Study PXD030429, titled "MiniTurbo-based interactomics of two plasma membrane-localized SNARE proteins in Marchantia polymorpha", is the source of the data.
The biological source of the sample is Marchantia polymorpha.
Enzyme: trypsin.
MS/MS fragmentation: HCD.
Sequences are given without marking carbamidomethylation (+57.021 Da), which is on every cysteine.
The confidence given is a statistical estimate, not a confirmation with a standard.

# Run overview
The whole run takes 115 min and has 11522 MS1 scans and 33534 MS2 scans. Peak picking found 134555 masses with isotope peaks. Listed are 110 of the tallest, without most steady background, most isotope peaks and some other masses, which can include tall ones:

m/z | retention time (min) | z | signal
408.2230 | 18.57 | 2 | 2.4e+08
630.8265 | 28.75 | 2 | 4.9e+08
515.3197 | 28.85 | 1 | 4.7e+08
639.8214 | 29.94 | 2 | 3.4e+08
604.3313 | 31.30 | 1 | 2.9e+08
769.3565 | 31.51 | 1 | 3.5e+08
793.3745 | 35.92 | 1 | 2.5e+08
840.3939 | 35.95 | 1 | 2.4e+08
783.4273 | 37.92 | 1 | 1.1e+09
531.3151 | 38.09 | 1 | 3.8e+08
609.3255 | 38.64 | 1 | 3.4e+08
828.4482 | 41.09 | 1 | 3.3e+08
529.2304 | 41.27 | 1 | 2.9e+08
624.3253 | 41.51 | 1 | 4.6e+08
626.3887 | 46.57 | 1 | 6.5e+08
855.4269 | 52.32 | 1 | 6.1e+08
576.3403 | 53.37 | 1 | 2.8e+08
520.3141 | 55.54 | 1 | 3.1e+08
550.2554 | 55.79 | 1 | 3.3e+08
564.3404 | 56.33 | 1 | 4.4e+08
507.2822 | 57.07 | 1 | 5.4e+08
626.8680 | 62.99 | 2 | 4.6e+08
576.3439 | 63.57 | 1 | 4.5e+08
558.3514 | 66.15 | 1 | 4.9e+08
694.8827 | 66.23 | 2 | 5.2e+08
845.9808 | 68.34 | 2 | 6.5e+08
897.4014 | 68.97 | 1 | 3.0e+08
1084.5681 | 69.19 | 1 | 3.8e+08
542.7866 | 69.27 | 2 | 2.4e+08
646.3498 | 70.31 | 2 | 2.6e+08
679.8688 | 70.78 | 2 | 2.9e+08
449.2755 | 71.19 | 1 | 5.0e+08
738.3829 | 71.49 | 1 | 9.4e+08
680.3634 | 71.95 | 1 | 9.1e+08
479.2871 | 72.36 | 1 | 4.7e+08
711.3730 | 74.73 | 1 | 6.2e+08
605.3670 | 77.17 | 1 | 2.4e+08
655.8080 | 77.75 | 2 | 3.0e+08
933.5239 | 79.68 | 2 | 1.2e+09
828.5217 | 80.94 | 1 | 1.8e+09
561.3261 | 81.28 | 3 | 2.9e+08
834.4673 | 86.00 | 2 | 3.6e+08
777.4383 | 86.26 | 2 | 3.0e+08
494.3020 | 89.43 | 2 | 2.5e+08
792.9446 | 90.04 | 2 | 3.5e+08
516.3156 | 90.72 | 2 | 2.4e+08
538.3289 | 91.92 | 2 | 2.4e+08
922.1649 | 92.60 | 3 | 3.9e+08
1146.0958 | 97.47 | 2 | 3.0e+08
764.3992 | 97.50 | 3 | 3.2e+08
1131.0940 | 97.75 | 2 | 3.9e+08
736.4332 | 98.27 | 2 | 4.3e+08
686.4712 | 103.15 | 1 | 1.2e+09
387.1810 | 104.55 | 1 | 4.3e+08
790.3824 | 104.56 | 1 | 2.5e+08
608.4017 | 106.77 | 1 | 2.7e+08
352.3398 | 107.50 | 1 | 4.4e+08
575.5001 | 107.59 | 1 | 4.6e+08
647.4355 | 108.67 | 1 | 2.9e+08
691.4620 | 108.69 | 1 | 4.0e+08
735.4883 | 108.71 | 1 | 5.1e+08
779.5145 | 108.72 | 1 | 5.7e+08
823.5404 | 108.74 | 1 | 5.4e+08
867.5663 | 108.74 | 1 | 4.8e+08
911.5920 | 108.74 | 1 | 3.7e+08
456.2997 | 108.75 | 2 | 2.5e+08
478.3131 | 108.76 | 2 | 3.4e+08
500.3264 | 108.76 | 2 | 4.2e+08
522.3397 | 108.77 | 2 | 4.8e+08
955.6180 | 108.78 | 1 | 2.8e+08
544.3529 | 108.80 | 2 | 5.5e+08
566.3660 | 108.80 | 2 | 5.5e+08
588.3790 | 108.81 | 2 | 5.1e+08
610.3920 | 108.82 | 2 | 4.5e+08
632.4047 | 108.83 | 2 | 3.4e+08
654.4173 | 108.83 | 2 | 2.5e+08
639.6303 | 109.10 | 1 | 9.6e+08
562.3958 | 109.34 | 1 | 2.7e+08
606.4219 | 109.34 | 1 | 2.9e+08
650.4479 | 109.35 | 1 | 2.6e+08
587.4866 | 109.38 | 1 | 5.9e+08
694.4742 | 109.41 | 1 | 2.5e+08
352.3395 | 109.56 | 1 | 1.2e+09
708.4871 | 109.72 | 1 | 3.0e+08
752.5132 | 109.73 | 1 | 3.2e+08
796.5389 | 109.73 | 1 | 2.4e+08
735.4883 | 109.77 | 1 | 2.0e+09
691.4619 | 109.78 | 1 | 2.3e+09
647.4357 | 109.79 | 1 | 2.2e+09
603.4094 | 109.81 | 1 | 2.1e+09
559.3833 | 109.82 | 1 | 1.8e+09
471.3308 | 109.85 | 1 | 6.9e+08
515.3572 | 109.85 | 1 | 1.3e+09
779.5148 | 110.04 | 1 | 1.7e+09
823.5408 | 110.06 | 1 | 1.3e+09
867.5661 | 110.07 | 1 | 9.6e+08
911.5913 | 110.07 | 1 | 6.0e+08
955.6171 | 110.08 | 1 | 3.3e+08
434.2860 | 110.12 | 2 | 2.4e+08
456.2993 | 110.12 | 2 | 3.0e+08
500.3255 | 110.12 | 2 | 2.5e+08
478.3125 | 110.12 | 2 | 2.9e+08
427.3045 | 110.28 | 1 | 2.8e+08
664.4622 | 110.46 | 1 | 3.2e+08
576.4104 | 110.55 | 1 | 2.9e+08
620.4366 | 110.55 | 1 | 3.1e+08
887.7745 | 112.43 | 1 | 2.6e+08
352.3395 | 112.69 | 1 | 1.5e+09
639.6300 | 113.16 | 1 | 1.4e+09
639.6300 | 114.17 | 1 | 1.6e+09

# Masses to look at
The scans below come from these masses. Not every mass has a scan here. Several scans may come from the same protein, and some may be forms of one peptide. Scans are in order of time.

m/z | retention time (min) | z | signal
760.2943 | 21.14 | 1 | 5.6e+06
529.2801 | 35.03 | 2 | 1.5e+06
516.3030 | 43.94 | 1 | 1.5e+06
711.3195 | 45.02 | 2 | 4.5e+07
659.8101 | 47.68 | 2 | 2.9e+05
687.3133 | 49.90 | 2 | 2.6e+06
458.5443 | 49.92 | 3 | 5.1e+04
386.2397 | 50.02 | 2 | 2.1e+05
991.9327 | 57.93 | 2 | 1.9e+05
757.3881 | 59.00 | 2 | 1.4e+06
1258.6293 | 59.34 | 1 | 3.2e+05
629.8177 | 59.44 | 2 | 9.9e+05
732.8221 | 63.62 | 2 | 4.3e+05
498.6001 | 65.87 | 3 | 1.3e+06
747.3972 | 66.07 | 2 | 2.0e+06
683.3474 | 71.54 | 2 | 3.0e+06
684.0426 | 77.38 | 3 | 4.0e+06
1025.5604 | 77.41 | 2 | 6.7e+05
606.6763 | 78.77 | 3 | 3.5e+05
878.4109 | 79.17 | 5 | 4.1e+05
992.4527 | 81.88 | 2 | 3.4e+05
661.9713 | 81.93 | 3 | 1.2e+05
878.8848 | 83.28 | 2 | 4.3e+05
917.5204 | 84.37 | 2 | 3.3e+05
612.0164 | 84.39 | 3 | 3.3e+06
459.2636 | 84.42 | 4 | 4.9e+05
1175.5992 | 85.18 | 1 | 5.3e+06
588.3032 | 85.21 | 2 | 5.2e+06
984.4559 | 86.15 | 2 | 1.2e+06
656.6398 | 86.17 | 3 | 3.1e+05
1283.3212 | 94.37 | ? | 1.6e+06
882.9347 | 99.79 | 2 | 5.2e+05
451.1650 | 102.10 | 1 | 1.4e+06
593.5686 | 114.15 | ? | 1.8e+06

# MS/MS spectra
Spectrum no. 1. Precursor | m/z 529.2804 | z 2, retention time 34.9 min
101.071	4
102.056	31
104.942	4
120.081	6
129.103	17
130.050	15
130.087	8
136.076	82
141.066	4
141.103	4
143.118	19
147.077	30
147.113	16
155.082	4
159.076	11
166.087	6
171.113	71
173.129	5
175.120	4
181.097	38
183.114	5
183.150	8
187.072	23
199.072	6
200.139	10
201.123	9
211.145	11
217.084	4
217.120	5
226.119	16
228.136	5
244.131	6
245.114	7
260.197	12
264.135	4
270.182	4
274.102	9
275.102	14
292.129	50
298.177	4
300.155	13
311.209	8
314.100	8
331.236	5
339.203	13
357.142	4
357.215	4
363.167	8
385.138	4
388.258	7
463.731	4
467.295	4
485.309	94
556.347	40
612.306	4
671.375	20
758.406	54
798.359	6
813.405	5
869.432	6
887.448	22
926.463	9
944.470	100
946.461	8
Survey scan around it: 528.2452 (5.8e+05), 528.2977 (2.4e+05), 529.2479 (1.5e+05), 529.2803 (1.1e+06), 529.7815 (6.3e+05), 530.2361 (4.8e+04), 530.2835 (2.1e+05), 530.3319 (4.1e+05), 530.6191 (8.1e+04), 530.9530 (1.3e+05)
Fragment annotation: 147.113 (y1), 260.197 (y2), 331.236 (y3), 388.258 (y4), 485.309 (y5), 556.347 (y6), 671.375 (y7), 758.406 (y8), 887.448 (y9), 944.470 (y10), 171.113 (b2), 300.155 (b3), 798.359 (b9), 129.103 (y1-H2O), 130.087 (y1-NH3), 869.432 (y9-H2O), 926.463 (y10-H2O), 463.731 (y10-H2O^2+), 143.118 (a2), 155.082 (int PG), 159.076 (int GE-CO), 187.072 (int GE), 199.072 (int ES-H2O), 217.084 (int ES), 226.119 (int APG), 274.102 (int GES), 339.203 (int PGAL), 102.056 (Imm-E)
Putative peptide: IGESDAPGALK - confident
Protein: magnesium-protoporphyrin IX monomethyl ester (oxidative) cyclase (AXG93_3884s1390, A0A176WAM2)

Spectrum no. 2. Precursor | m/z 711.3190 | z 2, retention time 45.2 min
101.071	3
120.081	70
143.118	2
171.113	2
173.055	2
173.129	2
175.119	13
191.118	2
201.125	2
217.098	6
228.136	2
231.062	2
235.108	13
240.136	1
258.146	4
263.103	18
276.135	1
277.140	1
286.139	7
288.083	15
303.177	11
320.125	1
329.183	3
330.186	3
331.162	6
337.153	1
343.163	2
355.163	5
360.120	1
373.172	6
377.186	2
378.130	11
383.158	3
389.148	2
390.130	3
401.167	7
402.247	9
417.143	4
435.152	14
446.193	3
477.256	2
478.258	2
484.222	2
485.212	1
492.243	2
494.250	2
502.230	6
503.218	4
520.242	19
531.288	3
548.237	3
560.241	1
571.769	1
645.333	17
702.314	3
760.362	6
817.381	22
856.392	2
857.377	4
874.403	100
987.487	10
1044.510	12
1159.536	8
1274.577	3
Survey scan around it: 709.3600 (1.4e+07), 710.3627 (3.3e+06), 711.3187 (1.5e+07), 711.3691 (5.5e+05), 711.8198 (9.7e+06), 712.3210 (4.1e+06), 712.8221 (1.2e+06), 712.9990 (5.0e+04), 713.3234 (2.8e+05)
Fragment annotation: 175.119 (y1), 303.177 (y2), 402.247 (y3), 531.288 (y4), 645.333 (y5), 760.362 (y6), 817.381 (y7), 874.403 (y8), 987.487 (y9), 494.250 (y9^2+), 1044.510 (y10), 1159.536 (y11), 263.103 (b2), 378.130 (b3), 435.152 (b4), 548.237 (b5), 856.392 (y8-H2O), 857.377 (y8-NH3), 360.120 (b3-H2O), 417.143 (b4-H2O), 235.108 (a2), 520.242 (a5), 702.314 (precursor-H2O^2+), 143.118 (int GL-CO), 171.113 (int GL), 173.055 (int DG), 228.136 (int VQ), 231.062 (int DD), 286.139 (int DGL), 288.083 (int DDG), 343.163 (int NEV), 401.167 (int DDGL), 101.071 (Imm-Q), 120.081 (Imm-F)
Putative peptide: FDDGLGGDNEVQR - confident
Protein: AAA+ ATPase domain-containing protein (AXG93_4324s1190, A0A176W1N3)

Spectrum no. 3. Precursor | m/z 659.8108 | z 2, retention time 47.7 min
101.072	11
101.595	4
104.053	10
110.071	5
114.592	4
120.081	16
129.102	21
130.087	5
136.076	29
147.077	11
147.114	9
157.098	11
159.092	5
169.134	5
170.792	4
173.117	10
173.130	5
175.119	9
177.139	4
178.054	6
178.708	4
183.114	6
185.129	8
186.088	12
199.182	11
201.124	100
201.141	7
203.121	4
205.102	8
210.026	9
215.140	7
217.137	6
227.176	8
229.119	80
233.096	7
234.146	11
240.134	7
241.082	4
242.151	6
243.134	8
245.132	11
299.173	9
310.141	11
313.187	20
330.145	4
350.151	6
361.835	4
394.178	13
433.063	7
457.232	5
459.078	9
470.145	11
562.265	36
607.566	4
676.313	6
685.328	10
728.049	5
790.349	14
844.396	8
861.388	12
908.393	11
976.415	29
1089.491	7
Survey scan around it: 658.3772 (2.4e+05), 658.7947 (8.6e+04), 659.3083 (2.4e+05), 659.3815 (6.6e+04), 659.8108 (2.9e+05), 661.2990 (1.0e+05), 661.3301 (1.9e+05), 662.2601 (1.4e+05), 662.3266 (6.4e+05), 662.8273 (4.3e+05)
Fragment annotation: 147.114 (y1), 234.146 (y2), 394.178 (y3), 562.265 (y5), 676.313 (y6), 790.349 (y7), 861.388 (y8), 976.415 (y9), 1089.491 (y10), 229.119 (b2), 457.232 (b4), 129.102 (y1-H2O), 130.087 (y1-NH3), 330.145 (y6-NH3^2+), 201.124 (a2), 186.088 (int AN), 199.182 (int LL-CO), 227.176 (int LL)
Putative peptide: DLLDANNPACSK selected as M+1 - confident
Protein: At4g14310 8-bladed propeller domain-containing protein (AXG93_854s1040, A0A176VCZ7)

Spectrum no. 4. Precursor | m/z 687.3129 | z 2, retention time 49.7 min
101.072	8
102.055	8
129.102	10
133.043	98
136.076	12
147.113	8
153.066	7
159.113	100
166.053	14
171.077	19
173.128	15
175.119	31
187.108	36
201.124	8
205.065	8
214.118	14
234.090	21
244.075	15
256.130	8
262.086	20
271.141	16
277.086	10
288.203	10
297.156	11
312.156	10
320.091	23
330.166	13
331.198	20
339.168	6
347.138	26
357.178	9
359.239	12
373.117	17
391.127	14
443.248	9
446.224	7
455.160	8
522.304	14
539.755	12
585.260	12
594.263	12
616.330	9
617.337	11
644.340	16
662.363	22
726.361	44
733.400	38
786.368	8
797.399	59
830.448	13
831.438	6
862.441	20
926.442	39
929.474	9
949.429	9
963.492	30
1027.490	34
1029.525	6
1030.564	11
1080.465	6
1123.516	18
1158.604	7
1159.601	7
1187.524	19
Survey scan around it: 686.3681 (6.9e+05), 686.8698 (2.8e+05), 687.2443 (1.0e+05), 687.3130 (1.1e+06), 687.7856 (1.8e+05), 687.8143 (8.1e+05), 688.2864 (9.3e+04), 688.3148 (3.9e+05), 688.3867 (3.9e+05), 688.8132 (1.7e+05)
Fragment annotation: 175.119 (y1), 288.203 (y2), 359.239 (y3), 522.304 (y4), 726.361 (y6), 797.399 (y7), 926.442 (y8), 1027.490 (y9), 1187.524 (y10), 594.263 (y10^2+), 187.108 (b2), 347.138 (b3), 662.363 (y6-CH4SO), 733.400 (y7-CH4SO), 862.441 (y8-CH4SO), 963.492 (y9-CH4SO), 1123.516 (y10-CH4SO), 585.260 (y10-H2O^2+), 159.113 (a2), 373.117 (int CTE-H2O), 391.127 (int CTE), 102.055 (Imm-E), 133.043 (Imm-C(cam)), 136.076 (Imm-Y)
Putative peptide: SVCTEAGM[+15.9949]YAIR - confident
Protein: AAA+ ATPase domain-containing protein (AXG93_4324s1190, A0A176W1N3)
Apparently also in the isolation window: VNGATVNVGIDPSK, charge 2, m/z 685.87; its peaks: 147.113 (y1), 214.118 (b2), 271.141 (b3), 331.198 (y3), 446.224 (y4), 616.330 (y6)

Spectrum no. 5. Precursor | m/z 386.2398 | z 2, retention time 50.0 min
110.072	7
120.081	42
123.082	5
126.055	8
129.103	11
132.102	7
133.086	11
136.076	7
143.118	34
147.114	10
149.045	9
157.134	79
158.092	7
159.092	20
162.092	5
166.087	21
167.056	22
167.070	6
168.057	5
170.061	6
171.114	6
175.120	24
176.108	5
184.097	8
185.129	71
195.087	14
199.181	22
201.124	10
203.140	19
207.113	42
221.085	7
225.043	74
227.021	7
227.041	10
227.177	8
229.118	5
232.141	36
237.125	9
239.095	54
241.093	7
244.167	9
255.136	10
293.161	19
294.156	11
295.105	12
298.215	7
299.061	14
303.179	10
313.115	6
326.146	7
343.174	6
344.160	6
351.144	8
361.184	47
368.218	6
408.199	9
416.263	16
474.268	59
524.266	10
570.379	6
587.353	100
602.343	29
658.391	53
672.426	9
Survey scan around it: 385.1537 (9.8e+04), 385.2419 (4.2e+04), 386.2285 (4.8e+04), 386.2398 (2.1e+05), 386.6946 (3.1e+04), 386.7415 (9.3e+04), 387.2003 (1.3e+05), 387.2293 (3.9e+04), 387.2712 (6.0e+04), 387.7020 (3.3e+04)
Fragment annotation: 175.120 (y1), 232.141 (y2), 361.184 (y3), 474.268 (y4), 587.353 (y5), 658.391 (y6), 185.129 (b2), 298.215 (b3), 158.092 (y1-NH3), 343.174 (y3-H2O), 344.160 (y3-NH3), 157.134 (a2), 199.181 (int LL-CO), 227.177 (int LL)
Putative peptide: LALLEGR - confident
Protein: At4g14310 8-bladed propeller domain-containing protein (AXG93_854s1040, A0A176VCZ7)

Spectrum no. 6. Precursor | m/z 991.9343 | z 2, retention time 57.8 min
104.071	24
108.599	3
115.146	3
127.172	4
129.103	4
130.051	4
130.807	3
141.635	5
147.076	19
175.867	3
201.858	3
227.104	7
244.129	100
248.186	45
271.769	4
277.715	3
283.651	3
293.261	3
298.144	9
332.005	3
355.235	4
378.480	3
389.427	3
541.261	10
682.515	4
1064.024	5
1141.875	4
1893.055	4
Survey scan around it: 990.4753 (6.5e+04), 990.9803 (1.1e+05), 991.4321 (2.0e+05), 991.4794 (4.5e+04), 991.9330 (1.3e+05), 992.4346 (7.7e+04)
Fragment annotation: no assignments
Putative peptide: no peptide assigned

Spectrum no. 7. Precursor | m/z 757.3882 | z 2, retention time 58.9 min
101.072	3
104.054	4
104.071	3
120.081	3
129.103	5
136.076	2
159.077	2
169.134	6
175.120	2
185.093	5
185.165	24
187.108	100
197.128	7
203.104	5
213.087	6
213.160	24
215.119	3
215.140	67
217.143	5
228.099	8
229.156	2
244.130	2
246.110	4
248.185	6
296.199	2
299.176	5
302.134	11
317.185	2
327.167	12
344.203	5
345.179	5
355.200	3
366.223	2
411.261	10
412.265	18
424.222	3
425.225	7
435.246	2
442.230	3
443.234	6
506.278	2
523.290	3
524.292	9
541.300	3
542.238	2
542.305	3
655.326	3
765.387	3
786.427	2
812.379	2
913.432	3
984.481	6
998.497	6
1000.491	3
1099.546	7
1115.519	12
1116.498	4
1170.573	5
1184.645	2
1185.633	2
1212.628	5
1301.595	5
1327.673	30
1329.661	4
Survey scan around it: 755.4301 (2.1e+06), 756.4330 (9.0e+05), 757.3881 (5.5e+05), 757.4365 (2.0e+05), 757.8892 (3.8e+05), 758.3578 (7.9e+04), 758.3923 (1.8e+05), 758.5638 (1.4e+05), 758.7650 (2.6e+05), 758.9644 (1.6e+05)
Fragment annotation: 187.108 (y2), 302.134 (y3), 1170.573 (y11), 1301.595 (y12), 213.160 (b2), 344.203 (b3), 786.427 (b7), 998.497 (b9), 1099.546 (b10), 1212.628 (b11), 1327.673 (b12), 655.326 (b12-H2O^2+), 185.165 (a2), 1184.645 (a11), 185.093 (int PD-CO), 197.128 (int TL-H2O), 213.087 (int PD), 215.140 (int TL), 443.234 (int ATNR), 104.054 (Imm-M)
Putative peptide: VLMATNRPDTLDPA - confident
Protein: AAA+ ATPase domain-containing protein (AXG93_4324s1190, A0A176W1N3)

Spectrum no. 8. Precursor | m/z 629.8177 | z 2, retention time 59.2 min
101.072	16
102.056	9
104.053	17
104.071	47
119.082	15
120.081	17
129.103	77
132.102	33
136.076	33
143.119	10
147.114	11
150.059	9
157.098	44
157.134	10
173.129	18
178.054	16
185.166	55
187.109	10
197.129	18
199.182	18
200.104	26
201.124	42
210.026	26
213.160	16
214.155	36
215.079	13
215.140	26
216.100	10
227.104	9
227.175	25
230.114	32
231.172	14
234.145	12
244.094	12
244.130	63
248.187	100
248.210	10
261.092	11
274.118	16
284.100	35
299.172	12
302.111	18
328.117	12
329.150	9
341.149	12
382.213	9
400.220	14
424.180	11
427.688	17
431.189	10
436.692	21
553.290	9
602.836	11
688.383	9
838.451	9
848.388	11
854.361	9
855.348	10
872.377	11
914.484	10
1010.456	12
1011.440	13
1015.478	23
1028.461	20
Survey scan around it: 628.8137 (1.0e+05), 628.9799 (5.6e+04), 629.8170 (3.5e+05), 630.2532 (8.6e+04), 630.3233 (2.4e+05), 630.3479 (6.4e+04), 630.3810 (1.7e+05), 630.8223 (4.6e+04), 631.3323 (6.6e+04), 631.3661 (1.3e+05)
Fragment annotation: 132.102 (y1), 231.172 (y2), 230.114 (b2), 431.189 (b4), 872.377 (b8), 1028.461 (b10), 213.160 (y2-H2O), 854.361 (b8-H2O), 855.348 (b8-NH3), 1010.456 (b10-H2O), 1011.440 (b10-NH3), 101.072 (Imm-Q), 102.056 (Imm-E)
Putative peptide: TQSNPENTVGVL - probable
Protein: 26S proteasome non-ATPase regulatory subunit 4 homolog (Mp_5g18070, A0AAF6BJK2)

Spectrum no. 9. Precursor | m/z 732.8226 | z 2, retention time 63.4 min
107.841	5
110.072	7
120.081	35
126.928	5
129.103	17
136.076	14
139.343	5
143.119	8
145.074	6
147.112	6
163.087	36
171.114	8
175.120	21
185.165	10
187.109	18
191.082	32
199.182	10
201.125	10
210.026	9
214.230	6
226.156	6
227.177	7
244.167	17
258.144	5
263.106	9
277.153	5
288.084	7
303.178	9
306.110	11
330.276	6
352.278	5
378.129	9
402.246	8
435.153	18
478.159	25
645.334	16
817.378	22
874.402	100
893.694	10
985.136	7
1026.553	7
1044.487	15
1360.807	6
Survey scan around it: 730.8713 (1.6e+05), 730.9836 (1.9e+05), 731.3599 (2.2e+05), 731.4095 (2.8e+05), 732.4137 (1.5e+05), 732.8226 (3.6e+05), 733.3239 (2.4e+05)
Compared with scan 2, the neutral mass is about 43.01 Da heavier. Recurring here: that scan's y1, y2, y3, y5, y7 and y8. Shifted by that mass: that scan's b2 to 306.110, b4 to 478.159.
Fragment annotation: 175.120 (y1), 303.178 (y2), 402.246 (y3), 645.334 (y5), 817.378 (y7), 874.402 (y8), 191.082 (b1), 306.110 (b2), 478.159 (b4), 163.087 (a1), 143.119 (int GL-CO), 171.114 (int GL), 288.084 (int DDG), 120.081 (Imm-F)
Putative peptide: [+43.0058]-FDDGLGGDNEVQR - probable
Protein: AAA+ ATPase domain-containing protein (AXG93_4324s1190, A0A176W1N3)

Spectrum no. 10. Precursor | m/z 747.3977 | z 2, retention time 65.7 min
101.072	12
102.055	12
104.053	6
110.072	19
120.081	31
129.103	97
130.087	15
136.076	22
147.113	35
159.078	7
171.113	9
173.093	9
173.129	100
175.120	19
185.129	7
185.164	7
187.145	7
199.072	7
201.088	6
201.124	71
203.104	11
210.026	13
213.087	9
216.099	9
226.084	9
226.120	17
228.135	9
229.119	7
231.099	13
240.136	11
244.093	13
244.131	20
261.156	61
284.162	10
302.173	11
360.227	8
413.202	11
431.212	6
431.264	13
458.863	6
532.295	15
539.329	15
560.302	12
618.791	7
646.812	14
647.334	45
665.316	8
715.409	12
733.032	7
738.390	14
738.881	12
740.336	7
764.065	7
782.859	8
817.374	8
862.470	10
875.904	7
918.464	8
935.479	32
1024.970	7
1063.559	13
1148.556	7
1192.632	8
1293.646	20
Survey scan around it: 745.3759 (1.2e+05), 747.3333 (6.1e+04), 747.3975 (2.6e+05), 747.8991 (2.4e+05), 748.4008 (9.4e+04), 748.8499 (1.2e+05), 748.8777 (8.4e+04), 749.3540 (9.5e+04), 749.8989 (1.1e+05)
Fragment annotation: 147.113 (y1), 261.156 (y2), 360.227 (y3), 431.264 (y4), 560.302 (y5), 935.479 (y8), 1063.559 (y9), 532.295 (y9^2+), 1192.632 (y10), 1293.646 (y11), 647.334 (y11^2+), 201.124 (b2), 302.173 (b3), 431.212 (b4), 129.103 (y1-H2O), 130.087 (y1-NH3), 244.131 (y2-NH3), 918.464 (y8-NH3), 284.162 (b3-H2O), 413.202 (b4-H2O), 173.129 (a2), 738.390 (precursor-H2O^2+), 738.881 (precursor-NH3^2+), 171.113 (int AV), 173.093 (int EA-CO), 201.088 (int EA), 203.104 (int TE-CO), 213.087 (int TE-H2O), 231.099 (int TE), 102.055 (Imm-E), 120.081 (Imm-F)
Putative peptide: TVTEKDFLEAVNK - confident
Protein: AAA+ ATPase domain-containing protein (AXG93_4324s1190, A0A176W1N3)

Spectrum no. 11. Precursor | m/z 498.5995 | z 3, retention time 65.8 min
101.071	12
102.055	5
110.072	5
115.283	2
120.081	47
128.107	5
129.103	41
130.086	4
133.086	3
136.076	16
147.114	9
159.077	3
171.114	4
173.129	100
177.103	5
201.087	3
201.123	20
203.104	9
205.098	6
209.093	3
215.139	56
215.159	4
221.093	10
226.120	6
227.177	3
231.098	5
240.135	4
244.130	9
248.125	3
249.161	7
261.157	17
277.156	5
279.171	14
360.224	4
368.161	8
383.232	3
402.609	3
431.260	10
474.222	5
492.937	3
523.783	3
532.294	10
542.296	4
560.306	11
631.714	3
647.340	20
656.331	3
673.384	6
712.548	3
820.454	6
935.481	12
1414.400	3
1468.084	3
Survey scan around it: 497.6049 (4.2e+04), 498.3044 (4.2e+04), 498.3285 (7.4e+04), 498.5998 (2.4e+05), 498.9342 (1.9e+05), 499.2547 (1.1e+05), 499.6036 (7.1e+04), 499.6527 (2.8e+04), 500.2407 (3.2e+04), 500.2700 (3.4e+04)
The same neutral mass as scan 10, at another charge and at about the same time. Shared peaks include scan 10's y1, y2, y3, y4, y5, y8, y9^2+ and y11^2+.
Fragment annotation: 147.114 (y1), 261.157 (y2), 360.224 (y3), 431.260 (y4), 560.306 (y5), 673.384 (y6), 820.454 (y7), 935.481 (y8), 532.294 (y9^2+), 647.340 (y11^2+), 201.123 (b2), 129.103 (y1-H2O), 130.086 (y1-NH3), 244.130 (y2-NH3), 542.296 (y5-H2O), 523.783 (y9-NH3^2+), 656.331 (b6-H2O), 173.129 (a2), 171.114 (int AV), 201.087 (int EA), 203.104 (int TE-CO), 231.098 (int TE), 474.222 (int TEKD), 102.055 (Imm-E), 120.081 (Imm-F)
Putative peptide: TVTEKDFLEAVNK - confident
Protein: AAA+ ATPase domain-containing protein (AXG93_4324s1190, A0A176W1N3)

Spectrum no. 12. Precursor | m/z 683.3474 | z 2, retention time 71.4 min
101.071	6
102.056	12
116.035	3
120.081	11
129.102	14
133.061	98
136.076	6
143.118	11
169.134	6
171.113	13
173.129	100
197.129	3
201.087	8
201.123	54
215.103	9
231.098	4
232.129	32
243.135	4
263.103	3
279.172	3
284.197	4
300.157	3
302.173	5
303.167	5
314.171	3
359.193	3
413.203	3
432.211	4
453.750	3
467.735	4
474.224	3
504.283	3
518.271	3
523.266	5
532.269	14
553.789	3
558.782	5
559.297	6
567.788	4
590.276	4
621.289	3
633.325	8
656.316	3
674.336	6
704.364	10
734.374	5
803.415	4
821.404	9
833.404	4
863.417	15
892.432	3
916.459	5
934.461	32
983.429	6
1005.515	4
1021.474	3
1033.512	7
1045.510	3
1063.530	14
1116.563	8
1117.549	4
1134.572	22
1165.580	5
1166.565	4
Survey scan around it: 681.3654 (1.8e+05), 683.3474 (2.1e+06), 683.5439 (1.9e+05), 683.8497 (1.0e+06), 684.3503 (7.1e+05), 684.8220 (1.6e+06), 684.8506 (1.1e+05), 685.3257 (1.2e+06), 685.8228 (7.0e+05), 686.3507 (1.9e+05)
Relative to scan 11, the neutral mass is about 128.10 Da lighter. The peaks in common include scan 11's b2. Moved by the same mass: that scan's y2 to 133.061 (y1 here), y3 to 232.129 (y2 here), y4 to 303.167 (y3 here), y5 to 432.211 (y4 here).
Fragment annotation: 133.061 (y1), 232.129 (y2), 303.167 (y3), 432.211 (y4), 1165.580 (y10), 201.123 (b2), 302.173 (b3), 674.336 (b6), 821.404 (b7), 1063.530 (b9), 532.269 (b9^2+), 1134.572 (b10), 567.788 (b10^2+), 116.035 (y1-NH3), 215.103 (y2-NH3), 413.203 (b4-H2O), 1045.510 (b9-H2O), 523.266 (b9-H2O^2+), 1116.563 (b10-H2O), 1117.549 (b10-NH3), 558.782 (b10-H2O^2+), 173.129 (a2), 143.118 (int AV-CO), 171.113 (int AV), 201.087 (int EA), 231.098 (int TE), 243.135 (int LE), 263.103 (int DF), 300.157 (int EAV), 314.171 (int LEA), 359.193 (int TEK), 504.283 (int KDFL), 102.056 (Imm-E), 120.081 (Imm-F)
Putative peptide: TVTEKDFLEAVN - confident
Protein: AAA+ ATPase domain-containing protein (AXG93_4324s1190, A0A176W1N3)

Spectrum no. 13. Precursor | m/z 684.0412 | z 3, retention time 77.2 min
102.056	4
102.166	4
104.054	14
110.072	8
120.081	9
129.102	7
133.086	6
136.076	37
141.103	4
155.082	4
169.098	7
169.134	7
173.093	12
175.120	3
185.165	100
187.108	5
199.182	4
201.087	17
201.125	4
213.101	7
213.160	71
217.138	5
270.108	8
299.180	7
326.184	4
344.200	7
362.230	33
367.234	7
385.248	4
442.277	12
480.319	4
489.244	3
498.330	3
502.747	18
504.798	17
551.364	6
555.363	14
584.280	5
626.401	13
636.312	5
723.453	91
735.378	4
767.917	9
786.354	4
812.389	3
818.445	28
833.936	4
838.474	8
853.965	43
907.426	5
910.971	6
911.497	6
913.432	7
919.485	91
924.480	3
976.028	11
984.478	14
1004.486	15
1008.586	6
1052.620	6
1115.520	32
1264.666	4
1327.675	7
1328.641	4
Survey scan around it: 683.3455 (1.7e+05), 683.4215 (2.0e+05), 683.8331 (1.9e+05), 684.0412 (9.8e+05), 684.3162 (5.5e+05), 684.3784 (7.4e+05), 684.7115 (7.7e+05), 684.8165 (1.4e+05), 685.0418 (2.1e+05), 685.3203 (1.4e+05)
Against scan 7, this peptide measures about 536.34 Da heavier. Shared peaks include that scan's b2, b3 and b12. Shifted by that mass: scan 7's y2 to 723.453 (y7 here), y3 to 838.474 (y8 here).
Fragment annotation: 173.093 (y2), 442.277 (y4), 555.363 (y5), 626.401 (y6), 723.453 (y7), 362.230 (y7^2+), 838.474 (y8), 1052.620 (y10), 767.917 (y14^2+), 818.445 (y15^2+), 853.965 (y16^2+), 919.485 (y17^2+), 976.028 (y18^2+), 213.160 (b2), 344.200 (b3), 1327.675 (b12), 155.082 (y2-H2O), 910.971 (y17-NH3^2+), 185.165 (a2), 141.103 (int PA-CO), 169.098 (int PA), 551.364 (int PALLR), 104.054 (Imm-M)
Putative peptide: VLMATNRPDTLDPALLRPG - confident
Protein: AAA+ ATPase domain-containing protein (AXG93_4324s1190, A0A176W1N3)

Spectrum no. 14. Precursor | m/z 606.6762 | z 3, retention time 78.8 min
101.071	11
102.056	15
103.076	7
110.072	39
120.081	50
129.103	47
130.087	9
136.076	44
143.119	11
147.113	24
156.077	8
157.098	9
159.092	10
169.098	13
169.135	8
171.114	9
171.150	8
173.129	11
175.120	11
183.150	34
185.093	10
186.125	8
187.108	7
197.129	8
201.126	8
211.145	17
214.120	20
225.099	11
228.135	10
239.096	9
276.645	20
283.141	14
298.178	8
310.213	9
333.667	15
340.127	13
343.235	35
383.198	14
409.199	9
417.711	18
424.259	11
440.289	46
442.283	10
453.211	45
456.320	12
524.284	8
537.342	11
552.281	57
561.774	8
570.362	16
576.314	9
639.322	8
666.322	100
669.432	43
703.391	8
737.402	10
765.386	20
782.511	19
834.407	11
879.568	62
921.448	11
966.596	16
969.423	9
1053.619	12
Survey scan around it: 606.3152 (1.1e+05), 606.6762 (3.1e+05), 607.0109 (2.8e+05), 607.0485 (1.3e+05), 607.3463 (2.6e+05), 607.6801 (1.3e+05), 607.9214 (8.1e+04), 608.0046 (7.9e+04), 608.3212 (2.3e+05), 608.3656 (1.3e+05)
Fragment annotation: 147.113 (y1), 343.235 (y3), 456.320 (y4), 570.362 (y5), 669.432 (y6), 782.511 (y7), 879.568 (y8), 440.289 (y8^2+), 966.596 (y9), 1053.619 (y10), 225.099 (b2), 340.127 (b3), 453.211 (b4), 552.281 (b5), 276.645 (b5^2+), 666.322 (b6), 333.667 (b6^2+), 765.386 (b7), 383.198 (b7^2+), 129.103 (y1-H2O), 130.087 (y1-NH3), 834.407 (b8-H2O), 417.711 (b8-H2O^2+), 921.448 (b9-H2O), 524.284 (a5), 157.098 (int SP-CO), 169.098 (int VS-H2O), 169.135 (int PV-CO), 183.150 (int PI-CO), 185.093 (int SP), 186.125 (int VN-CO), 187.108 (int VS), 197.129 (int PV), 211.145 (int PI), 214.120 (int VN), 228.135 (int NL), 298.178 (int SPI), 310.213 (int PIV), 424.259 (int PIVN), 537.342 (int PIVNL), 110.072 (Imm-H)
Putative peptide: HSDLVNVSSPIVNLPVK - confident
Protein: At4g14310 8-bladed propeller domain-containing protein (AXG93_854s1040, A0A176VCZ7)

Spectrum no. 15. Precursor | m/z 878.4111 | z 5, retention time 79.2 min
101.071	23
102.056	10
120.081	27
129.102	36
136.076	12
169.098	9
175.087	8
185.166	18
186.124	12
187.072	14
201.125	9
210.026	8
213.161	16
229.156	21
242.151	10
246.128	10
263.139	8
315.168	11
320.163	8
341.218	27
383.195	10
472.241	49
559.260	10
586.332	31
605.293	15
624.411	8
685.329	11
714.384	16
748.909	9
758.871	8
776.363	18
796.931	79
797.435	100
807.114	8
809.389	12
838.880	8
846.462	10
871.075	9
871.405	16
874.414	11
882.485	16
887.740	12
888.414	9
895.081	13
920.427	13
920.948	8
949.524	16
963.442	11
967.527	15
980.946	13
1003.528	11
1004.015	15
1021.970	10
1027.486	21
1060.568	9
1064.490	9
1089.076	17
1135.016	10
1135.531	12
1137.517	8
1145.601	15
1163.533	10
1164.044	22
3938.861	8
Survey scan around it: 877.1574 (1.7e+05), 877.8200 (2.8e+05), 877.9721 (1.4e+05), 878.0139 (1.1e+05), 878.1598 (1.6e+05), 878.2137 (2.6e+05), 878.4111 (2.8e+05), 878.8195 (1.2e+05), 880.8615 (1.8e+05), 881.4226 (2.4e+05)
Fragment annotation: 1027.486 (y17^2+), 685.329 (y17^3+), 1135.016 (y20^2+), 1163.533 (y21^2+), 871.075 (y24^3+), 186.124 (b2), 315.168 (b3), 888.414 (b15^2+), 169.098 (b2-NH3), 1021.970 (b18-H2O^2+), 874.414 (precursor-H2O^5+), 101.071 (Imm-Q), 102.056 (Imm-E), 120.081 (Imm-F), 136.076 (Imm-Y), 871.405 (y24^3+ isotope), 1164.044 (y21^2+ isotope)
Putative peptide: GKEPN[+0.9840]IYHCIEQSFAGEVGGSAPSSHVKPVFDHNEFEER selected as M+2 - unlikely; alternatively GKEPNIYHCIEQSFAGEVGGSAPSSHVKPVFDHNEFEER selected as M+3 - unlikely; alternatively GKEPNIYHCIEQSFAGEVGGSAPSSHVKPVFDHN[+0.9840]EFEER selected as M+2 - unlikely; alternatively GKEPNIYHCIEQ[+0.9840]SFAGEVGGSAPSSHVKPVFDHNEFEER selected as M+2 - unlikely
Protein: At4g14310 8-bladed propeller domain-containing protein (AXG93_854s1040, A0A176VCZ7), if the peptide is right

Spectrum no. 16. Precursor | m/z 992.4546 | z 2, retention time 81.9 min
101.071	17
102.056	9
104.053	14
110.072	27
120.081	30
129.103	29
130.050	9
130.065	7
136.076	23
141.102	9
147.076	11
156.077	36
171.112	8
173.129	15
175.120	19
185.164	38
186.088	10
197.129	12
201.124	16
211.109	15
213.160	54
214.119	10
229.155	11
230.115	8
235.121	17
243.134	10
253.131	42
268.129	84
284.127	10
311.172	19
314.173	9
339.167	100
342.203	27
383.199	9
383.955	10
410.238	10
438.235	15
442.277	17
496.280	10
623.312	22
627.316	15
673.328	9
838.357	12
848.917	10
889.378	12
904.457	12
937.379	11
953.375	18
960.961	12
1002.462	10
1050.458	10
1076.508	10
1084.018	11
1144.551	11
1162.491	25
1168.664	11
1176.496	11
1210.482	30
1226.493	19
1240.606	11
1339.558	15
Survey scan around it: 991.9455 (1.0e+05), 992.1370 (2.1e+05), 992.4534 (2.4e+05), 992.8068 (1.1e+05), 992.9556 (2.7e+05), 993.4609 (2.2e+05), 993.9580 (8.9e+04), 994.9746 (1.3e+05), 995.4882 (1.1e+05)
Fragment annotation: 175.120 (y1), 838.357 (y6), 953.375 (y7), 1226.493 (y9), 213.160 (b2), 342.203 (b3), 889.378 (y7-CH4SO), 1002.462 (y8-CH4SO), 1162.491 (y9-CH4SO), 496.280 (b5-H2O), 627.316 (b6-H2O), 185.164 (a2), 314.173 (int LEA), 102.056 (Imm-E), 104.053 (Imm-M)
Putative peptide: VLEATMICIDNSEWM[+15.9949]R - probable
Protein: 26S proteasome non-ATPase regulatory subunit 4 homolog (Mp_5g18070, A0AAF6BJK2)

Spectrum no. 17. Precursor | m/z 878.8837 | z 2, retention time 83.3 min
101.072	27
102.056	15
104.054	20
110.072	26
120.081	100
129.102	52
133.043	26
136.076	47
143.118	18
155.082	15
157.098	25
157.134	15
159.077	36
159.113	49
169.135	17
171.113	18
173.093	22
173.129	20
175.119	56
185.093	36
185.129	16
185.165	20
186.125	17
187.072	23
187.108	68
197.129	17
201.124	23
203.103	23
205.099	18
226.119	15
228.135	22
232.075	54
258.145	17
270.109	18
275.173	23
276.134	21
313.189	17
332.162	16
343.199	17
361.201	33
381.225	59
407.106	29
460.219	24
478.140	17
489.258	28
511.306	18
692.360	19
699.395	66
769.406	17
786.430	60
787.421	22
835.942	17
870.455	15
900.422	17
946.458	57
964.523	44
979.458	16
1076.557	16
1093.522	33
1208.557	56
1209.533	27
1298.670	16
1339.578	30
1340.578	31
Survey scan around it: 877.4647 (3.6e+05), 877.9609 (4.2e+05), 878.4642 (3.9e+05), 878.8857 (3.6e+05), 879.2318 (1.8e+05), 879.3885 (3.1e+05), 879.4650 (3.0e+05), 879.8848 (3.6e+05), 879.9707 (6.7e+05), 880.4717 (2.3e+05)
Fragment annotation: 175.119 (y1), 361.201 (y2), 489.258 (y3), 699.395 (y5), 786.430 (y6), 946.458 (y7), 1093.522 (y8), 1208.557 (y9), 187.108 (b2), 258.145 (b3), 769.406 (y6-NH3), 159.113 (a2), 407.106 (int CMD), 478.140 (int ACMD), 101.072 (Imm-Q), 104.054 (Imm-M), 120.081 (Imm-F), 133.043 (Imm-C(cam))
Putative peptide: SVACMDFCSPIQWR - confident
Protein: At4g14310 8-bladed propeller domain-containing protein (AXG93_854s1040, A0A176VCZ7)

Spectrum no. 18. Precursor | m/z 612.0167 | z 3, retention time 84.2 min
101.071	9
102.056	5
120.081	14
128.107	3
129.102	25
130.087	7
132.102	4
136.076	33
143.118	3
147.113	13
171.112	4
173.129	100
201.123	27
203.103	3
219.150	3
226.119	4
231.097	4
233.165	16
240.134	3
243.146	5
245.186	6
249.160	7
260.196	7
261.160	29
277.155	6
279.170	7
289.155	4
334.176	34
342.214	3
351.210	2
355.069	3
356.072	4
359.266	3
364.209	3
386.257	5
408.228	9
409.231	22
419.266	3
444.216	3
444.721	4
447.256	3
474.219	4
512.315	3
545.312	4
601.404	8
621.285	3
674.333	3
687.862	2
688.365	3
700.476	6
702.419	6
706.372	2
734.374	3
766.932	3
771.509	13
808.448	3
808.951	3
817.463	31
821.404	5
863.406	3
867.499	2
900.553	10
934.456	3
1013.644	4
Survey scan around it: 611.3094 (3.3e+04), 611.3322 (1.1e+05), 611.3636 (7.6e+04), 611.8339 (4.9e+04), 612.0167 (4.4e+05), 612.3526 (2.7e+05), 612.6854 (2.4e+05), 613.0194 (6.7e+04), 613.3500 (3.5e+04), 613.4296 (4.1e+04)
Relative to scan 10, this peptide measures about 340.25 Da heavier. The peaks in common include scan 10's b2 and y1. Shifted by that mass, divided by the ion's charge: that scan's y2 to 601.404 (y5 here), y3 to 700.476 (y6 here), y4 to 771.509 (y7 here), y5 to 900.553 (y8 here), y9^2+ to 702.419 (y12^2+ here).
Fragment annotation: 147.113 (y1), 260.196 (y2), 359.266 (y3), 601.404 (y5), 700.476 (y6), 771.509 (y7), 386.257 (y7^2+), 900.553 (y8), 1013.644 (y9), 702.419 (y12^2+), 766.932 (y13^2+), 817.463 (y14^2+), 545.312 (y14^3+), 201.123 (b2), 674.333 (b6), 821.404 (b7), 129.102 (y1-H2O), 130.087 (y1-NH3), 808.951 (y14-NH3^2+), 173.129 (a2), 143.118 (int AV-CO), 171.112 (int AV), 203.103 (int TE-CO), 231.097 (int TE), 233.165 (int FL-CO), 243.146 (int NK), 261.160 (int FL), 342.214 (int VNK), 474.219 (int TEKD), 102.056 (Imm-E), 120.081 (Imm-F)
Putative peptide: TVTEKDFLEAVNKVIK - confident
Protein: AAA+ ATPase domain-containing protein (AXG93_4324s1190, A0A176W1N3)

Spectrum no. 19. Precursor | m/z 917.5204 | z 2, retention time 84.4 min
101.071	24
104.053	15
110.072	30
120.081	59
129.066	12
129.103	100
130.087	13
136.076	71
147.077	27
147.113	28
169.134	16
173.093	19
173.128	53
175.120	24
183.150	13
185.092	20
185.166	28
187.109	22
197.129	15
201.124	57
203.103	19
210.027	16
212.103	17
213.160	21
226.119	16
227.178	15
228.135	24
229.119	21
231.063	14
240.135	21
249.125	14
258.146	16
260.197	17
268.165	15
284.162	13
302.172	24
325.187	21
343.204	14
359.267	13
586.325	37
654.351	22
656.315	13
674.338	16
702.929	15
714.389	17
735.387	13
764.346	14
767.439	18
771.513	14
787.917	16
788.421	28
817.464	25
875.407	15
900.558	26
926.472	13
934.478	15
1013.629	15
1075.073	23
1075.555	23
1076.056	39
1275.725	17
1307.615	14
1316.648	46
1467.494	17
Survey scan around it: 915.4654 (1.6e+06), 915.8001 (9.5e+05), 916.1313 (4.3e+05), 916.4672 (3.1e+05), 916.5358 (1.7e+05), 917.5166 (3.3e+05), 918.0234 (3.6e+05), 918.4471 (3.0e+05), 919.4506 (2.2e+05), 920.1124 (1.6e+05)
The same neutral mass as scan 18, at another charge and at about the same time. Shared peaks include that scan's b6, y1, y2, y3, y7, y8, y9 and y14^2+.
Fragment annotation: 147.113 (y1), 260.197 (y2), 359.267 (y3), 771.513 (y7), 900.558 (y8), 1013.629 (y9), 1275.725 (y11), 817.464 (y14^2+), 201.124 (b2), 302.172 (b3), 674.338 (b6), 934.478 (b8), 787.917 (b14^2+), 129.103 (y1-H2O), 130.087 (y1-NH3), 284.162 (b3-H2O), 656.315 (b6-H2O), 173.128 (a2), 120.081 (Imm-F), 788.421 (b14^2+ isotope)
Putative peptide: TVTEKDFLEAVNKVIK - confident
Protein: AAA+ ATPase domain-containing protein (AXG93_4324s1190, A0A176W1N3)

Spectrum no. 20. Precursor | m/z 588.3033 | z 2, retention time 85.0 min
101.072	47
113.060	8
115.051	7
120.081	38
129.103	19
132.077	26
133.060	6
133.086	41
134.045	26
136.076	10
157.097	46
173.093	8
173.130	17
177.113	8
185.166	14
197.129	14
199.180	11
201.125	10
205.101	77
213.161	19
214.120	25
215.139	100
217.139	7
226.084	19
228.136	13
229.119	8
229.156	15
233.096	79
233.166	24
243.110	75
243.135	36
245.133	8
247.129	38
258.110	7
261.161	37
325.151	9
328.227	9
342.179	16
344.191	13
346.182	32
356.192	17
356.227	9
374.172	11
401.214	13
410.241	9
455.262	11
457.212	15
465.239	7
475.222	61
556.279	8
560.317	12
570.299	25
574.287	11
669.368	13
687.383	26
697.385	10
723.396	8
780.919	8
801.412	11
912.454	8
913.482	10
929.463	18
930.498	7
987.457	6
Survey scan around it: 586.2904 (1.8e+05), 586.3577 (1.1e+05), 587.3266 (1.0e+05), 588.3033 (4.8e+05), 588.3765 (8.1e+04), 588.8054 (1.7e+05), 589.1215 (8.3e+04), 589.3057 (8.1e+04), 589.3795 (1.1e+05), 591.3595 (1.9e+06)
Fragment annotation: 134.045 (y1), 247.129 (y2), 233.096 (b2), 346.182 (b3), 475.222 (b4), 687.383 (b6), 801.412 (b7), 929.463 (b8), 229.119 (y2-H2O), 457.212 (b4-H2O), 570.299 (b5-H2O), 669.368 (b6-H2O), 912.454 (b8-NH3), 205.101 (a2), 342.179 (int VNQ), 356.192 (int NQL), 374.172 (int MLE), 455.262 (int IVNQ), 101.072 (Imm-Q)
Putative peptide: TMLEIVNQLD - confident
Protein: AAA+ ATPase domain-containing protein (AXG93_4324s1190, A0A176W1N3)

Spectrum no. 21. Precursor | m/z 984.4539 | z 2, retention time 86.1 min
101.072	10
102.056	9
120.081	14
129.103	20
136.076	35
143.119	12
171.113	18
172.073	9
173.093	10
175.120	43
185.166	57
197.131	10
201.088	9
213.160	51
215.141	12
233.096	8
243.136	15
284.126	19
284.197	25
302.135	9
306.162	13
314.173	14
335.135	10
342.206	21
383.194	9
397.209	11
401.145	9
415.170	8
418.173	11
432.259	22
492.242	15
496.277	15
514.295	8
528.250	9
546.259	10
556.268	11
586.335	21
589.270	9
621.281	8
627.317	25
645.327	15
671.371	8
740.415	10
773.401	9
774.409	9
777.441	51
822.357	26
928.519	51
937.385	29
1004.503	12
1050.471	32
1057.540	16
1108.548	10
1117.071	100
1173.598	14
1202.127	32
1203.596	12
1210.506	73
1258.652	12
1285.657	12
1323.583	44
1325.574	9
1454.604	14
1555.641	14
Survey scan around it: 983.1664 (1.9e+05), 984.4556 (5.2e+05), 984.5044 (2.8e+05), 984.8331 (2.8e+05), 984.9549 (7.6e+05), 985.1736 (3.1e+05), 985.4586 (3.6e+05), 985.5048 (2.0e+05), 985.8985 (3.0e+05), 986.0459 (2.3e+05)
Compared with scan 16, this peptide measures about 16.00 Da lighter. The peaks in common include that scan's b2, b3 and y1. Shifted by that mass: scan 16's y6 to 822.357, y7 to 937.385, y9 to 1210.506.
Fragment annotation: 175.120 (y1), 306.162 (y2), 492.242 (y3), 621.281 (y4), 822.357 (y6), 937.385 (y7), 1050.471 (y8), 1210.506 (y9), 1323.583 (y10), 1454.604 (y11), 1555.641 (y12), 213.160 (b2), 342.206 (b3), 514.295 (b5), 645.327 (b6), 496.277 (b5-H2O), 627.317 (b6-H2O), 740.415 (b7-H2O), 185.166 (a2), 173.093 (int AT), 201.088 (int EA), 215.141 (int LE-CO), 233.096 (int TM), 243.136 (int LE), 284.126 (int EAT-H2O), 302.135 (int EAT), 314.173 (int LEA), 102.056 (Imm-E)
Putative peptide: VLEATMICIDNSEWMR - confident
Protein: 26S proteasome non-ATPase regulatory subunit 4 homolog (Mp_5g18070, A0AAF6BJK2)

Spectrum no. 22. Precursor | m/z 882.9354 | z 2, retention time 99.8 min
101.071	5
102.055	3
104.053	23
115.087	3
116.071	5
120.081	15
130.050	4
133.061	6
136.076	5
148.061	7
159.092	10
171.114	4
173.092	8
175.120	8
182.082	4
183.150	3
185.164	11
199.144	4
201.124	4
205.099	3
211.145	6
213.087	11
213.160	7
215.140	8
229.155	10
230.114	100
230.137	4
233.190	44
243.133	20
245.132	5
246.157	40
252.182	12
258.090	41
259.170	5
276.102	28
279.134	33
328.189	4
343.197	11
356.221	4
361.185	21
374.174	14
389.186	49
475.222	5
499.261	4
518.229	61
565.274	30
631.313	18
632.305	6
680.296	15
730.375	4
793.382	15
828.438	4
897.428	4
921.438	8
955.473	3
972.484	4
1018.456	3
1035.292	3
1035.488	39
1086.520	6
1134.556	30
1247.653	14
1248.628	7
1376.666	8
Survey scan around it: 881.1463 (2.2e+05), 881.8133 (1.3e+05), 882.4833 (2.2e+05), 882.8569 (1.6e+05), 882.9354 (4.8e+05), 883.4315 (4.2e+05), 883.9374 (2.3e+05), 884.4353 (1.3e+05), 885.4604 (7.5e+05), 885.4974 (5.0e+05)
Fragment annotation: 175.120 (y1), 246.157 (y2), 361.185 (y3), 565.274 (y5), 680.296 (y6), 793.382 (y7), 921.438 (y8), 1035.488 (y9), 1134.556 (y10), 276.102 (b2), 389.186 (b3), 518.229 (b4), 631.313 (b5), 730.375 (b6), 972.484 (b8), 1018.456 (y9-NH3), 258.090 (b2-H2O), 185.164 (int IV-CO), 205.099 (int GF), 213.160 (int IV), 215.140 (int LE-CO), 243.133 (int LE), 245.132 (int ML), 356.221 (int LEI), 374.174 (int MLE), 101.071 (Imm-Q), 102.055 (Imm-E), 104.053 (Imm-M), 120.081 (Imm-F)
Putative peptide: [+43.0058]-TMLEIVNQLDGFDAR - probable
Protein: AAA+ ATPase domain-containing protein (AXG93_4324s1190, A0A176W1N3)

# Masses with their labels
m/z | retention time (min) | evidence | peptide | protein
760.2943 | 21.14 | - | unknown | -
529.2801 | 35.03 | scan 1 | IGESDAPGALK | magnesium-protoporphyrin IX monomethyl ester (oxidative) cyclase (A0A176WAM2)
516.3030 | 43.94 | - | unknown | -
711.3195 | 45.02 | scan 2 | FDDGLGGDNEVQR | AAA+ ATPase domain-containing protein (A0A176W1N3)
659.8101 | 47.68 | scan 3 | DLLDANNPACSK selected as M+1 | At4g14310 8-bladed propeller domain-containing protein (A0A176VCZ7)
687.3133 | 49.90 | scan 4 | SVCTEAGM[+15.9949]YAIR | AAA+ ATPase domain-containing protein (A0A176W1N3)
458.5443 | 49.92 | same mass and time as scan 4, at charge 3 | SVCTEAGM[+15.9949]YAIR | AAA+ ATPase domain-containing protein (A0A176W1N3)
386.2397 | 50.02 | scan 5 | LALLEGR | At4g14310 8-bladed propeller domain-containing protein (A0A176VCZ7)
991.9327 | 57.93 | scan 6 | unknown | -
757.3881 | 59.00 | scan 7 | VLMATNRPDTLDPA | AAA+ ATPase domain-containing protein (A0A176W1N3)
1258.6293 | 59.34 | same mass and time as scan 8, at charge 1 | TQSNPENTVGVL | 26S proteasome non-ATPase regulatory subunit 4 homolog (A0AAF6BJK2)
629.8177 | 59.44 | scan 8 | TQSNPENTVGVL | 26S proteasome non-ATPase regulatory subunit 4 homolog (A0AAF6BJK2)
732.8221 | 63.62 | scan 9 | [+43.0058]-FDDGLGGDNEVQR | AAA+ ATPase domain-containing protein (A0A176W1N3)
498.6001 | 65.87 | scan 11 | TVTEKDFLEAVNK | AAA+ ATPase domain-containing protein (A0A176W1N3)
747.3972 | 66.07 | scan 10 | TVTEKDFLEAVNK | AAA+ ATPase domain-containing protein (A0A176W1N3)
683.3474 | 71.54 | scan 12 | TVTEKDFLEAVN | AAA+ ATPase domain-containing protein (A0A176W1N3)
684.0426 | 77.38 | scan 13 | VLMATNRPDTLDPALLRPG | AAA+ ATPase domain-containing protein (A0A176W1N3)
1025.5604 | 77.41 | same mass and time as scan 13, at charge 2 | VLMATNRPDTLDPALLRPG | AAA+ ATPase domain-containing protein (A0A176W1N3)
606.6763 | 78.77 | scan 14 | HSDLVNVSSPIVNLPVK | At4g14310 8-bladed propeller domain-containing protein (A0A176VCZ7)
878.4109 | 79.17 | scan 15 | GKEPN[+0.9840]IYHCIEQSFAGEVGGSAPSSHVKPVFDHNEFEER selected as M+2 (only a guess) | At4g14310 8-bladed propeller domain-containing protein (A0A176VCZ7), if the peptide is right
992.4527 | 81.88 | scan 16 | VLEATMICIDNSEWM[+15.9949]R | 26S proteasome non-ATPase regulatory subunit 4 homolog (A0AAF6BJK2)
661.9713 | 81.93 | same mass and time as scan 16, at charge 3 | VLEATMICIDNSEWM[+15.9949]R | 26S proteasome non-ATPase regulatory subunit 4 homolog (A0AAF6BJK2)
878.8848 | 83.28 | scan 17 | SVACMDFCSPIQWR | At4g14310 8-bladed propeller domain-containing protein (A0A176VCZ7)
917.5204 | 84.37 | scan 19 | TVTEKDFLEAVNKVIK | AAA+ ATPase domain-containing protein (A0A176W1N3)
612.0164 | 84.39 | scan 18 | TVTEKDFLEAVNKVIK | AAA+ ATPase domain-containing protein (A0A176W1N3)
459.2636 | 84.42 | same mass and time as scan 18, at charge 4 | TVTEKDFLEAVNKVIK | AAA+ ATPase domain-containing protein (A0A176W1N3)
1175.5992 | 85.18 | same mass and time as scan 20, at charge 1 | TMLEIVNQLD | AAA+ ATPase domain-containing protein (A0A176W1N3)
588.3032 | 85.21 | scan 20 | TMLEIVNQLD | AAA+ ATPase domain-containing protein (A0A176W1N3)
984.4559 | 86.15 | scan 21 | VLEATMICIDNSEWMR | 26S proteasome non-ATPase regulatory subunit 4 homolog (A0AAF6BJK2)
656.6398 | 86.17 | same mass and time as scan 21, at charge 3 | VLEATMICIDNSEWMR | 26S proteasome non-ATPase regulatory subunit 4 homolog (A0AAF6BJK2)
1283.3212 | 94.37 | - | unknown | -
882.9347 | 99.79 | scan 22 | [+43.0058]-TMLEIVNQLDGFDAR | AAA+ ATPase domain-containing protein (A0A176W1N3)
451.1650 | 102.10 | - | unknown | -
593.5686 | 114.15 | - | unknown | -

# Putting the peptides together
- Scans 2, 4, 7, 9, 10, 11, 12, 13, 18, 19, 20 and 22: 9 peptides of AAA+ ATPase domain-containing protein (AXG93_4324s1190, A0A176W1N3). These scans cover residues 278-305, 310-328, 380-391 and 396-411 of its 426 residues.
- Scans 3, 5, 14 and 17: 4 peptides of At4g14310 8-bladed propeller domain-containing protein (AXG93_854s1040, A0A176VCZ7). These scans cover residues 256-272, 368-374, 387-398 and 1130-1143 of its 1382 residues. Scan 15 may belong here too.
- Scans 8, 16 and 21: 2 peptides of 26S proteasome non-ATPase regulatory subunit 4 homolog (Mp_5g18070, A0AAF6BJK2). These scans cover residues 2-17 and 41-52 of its 420 residues.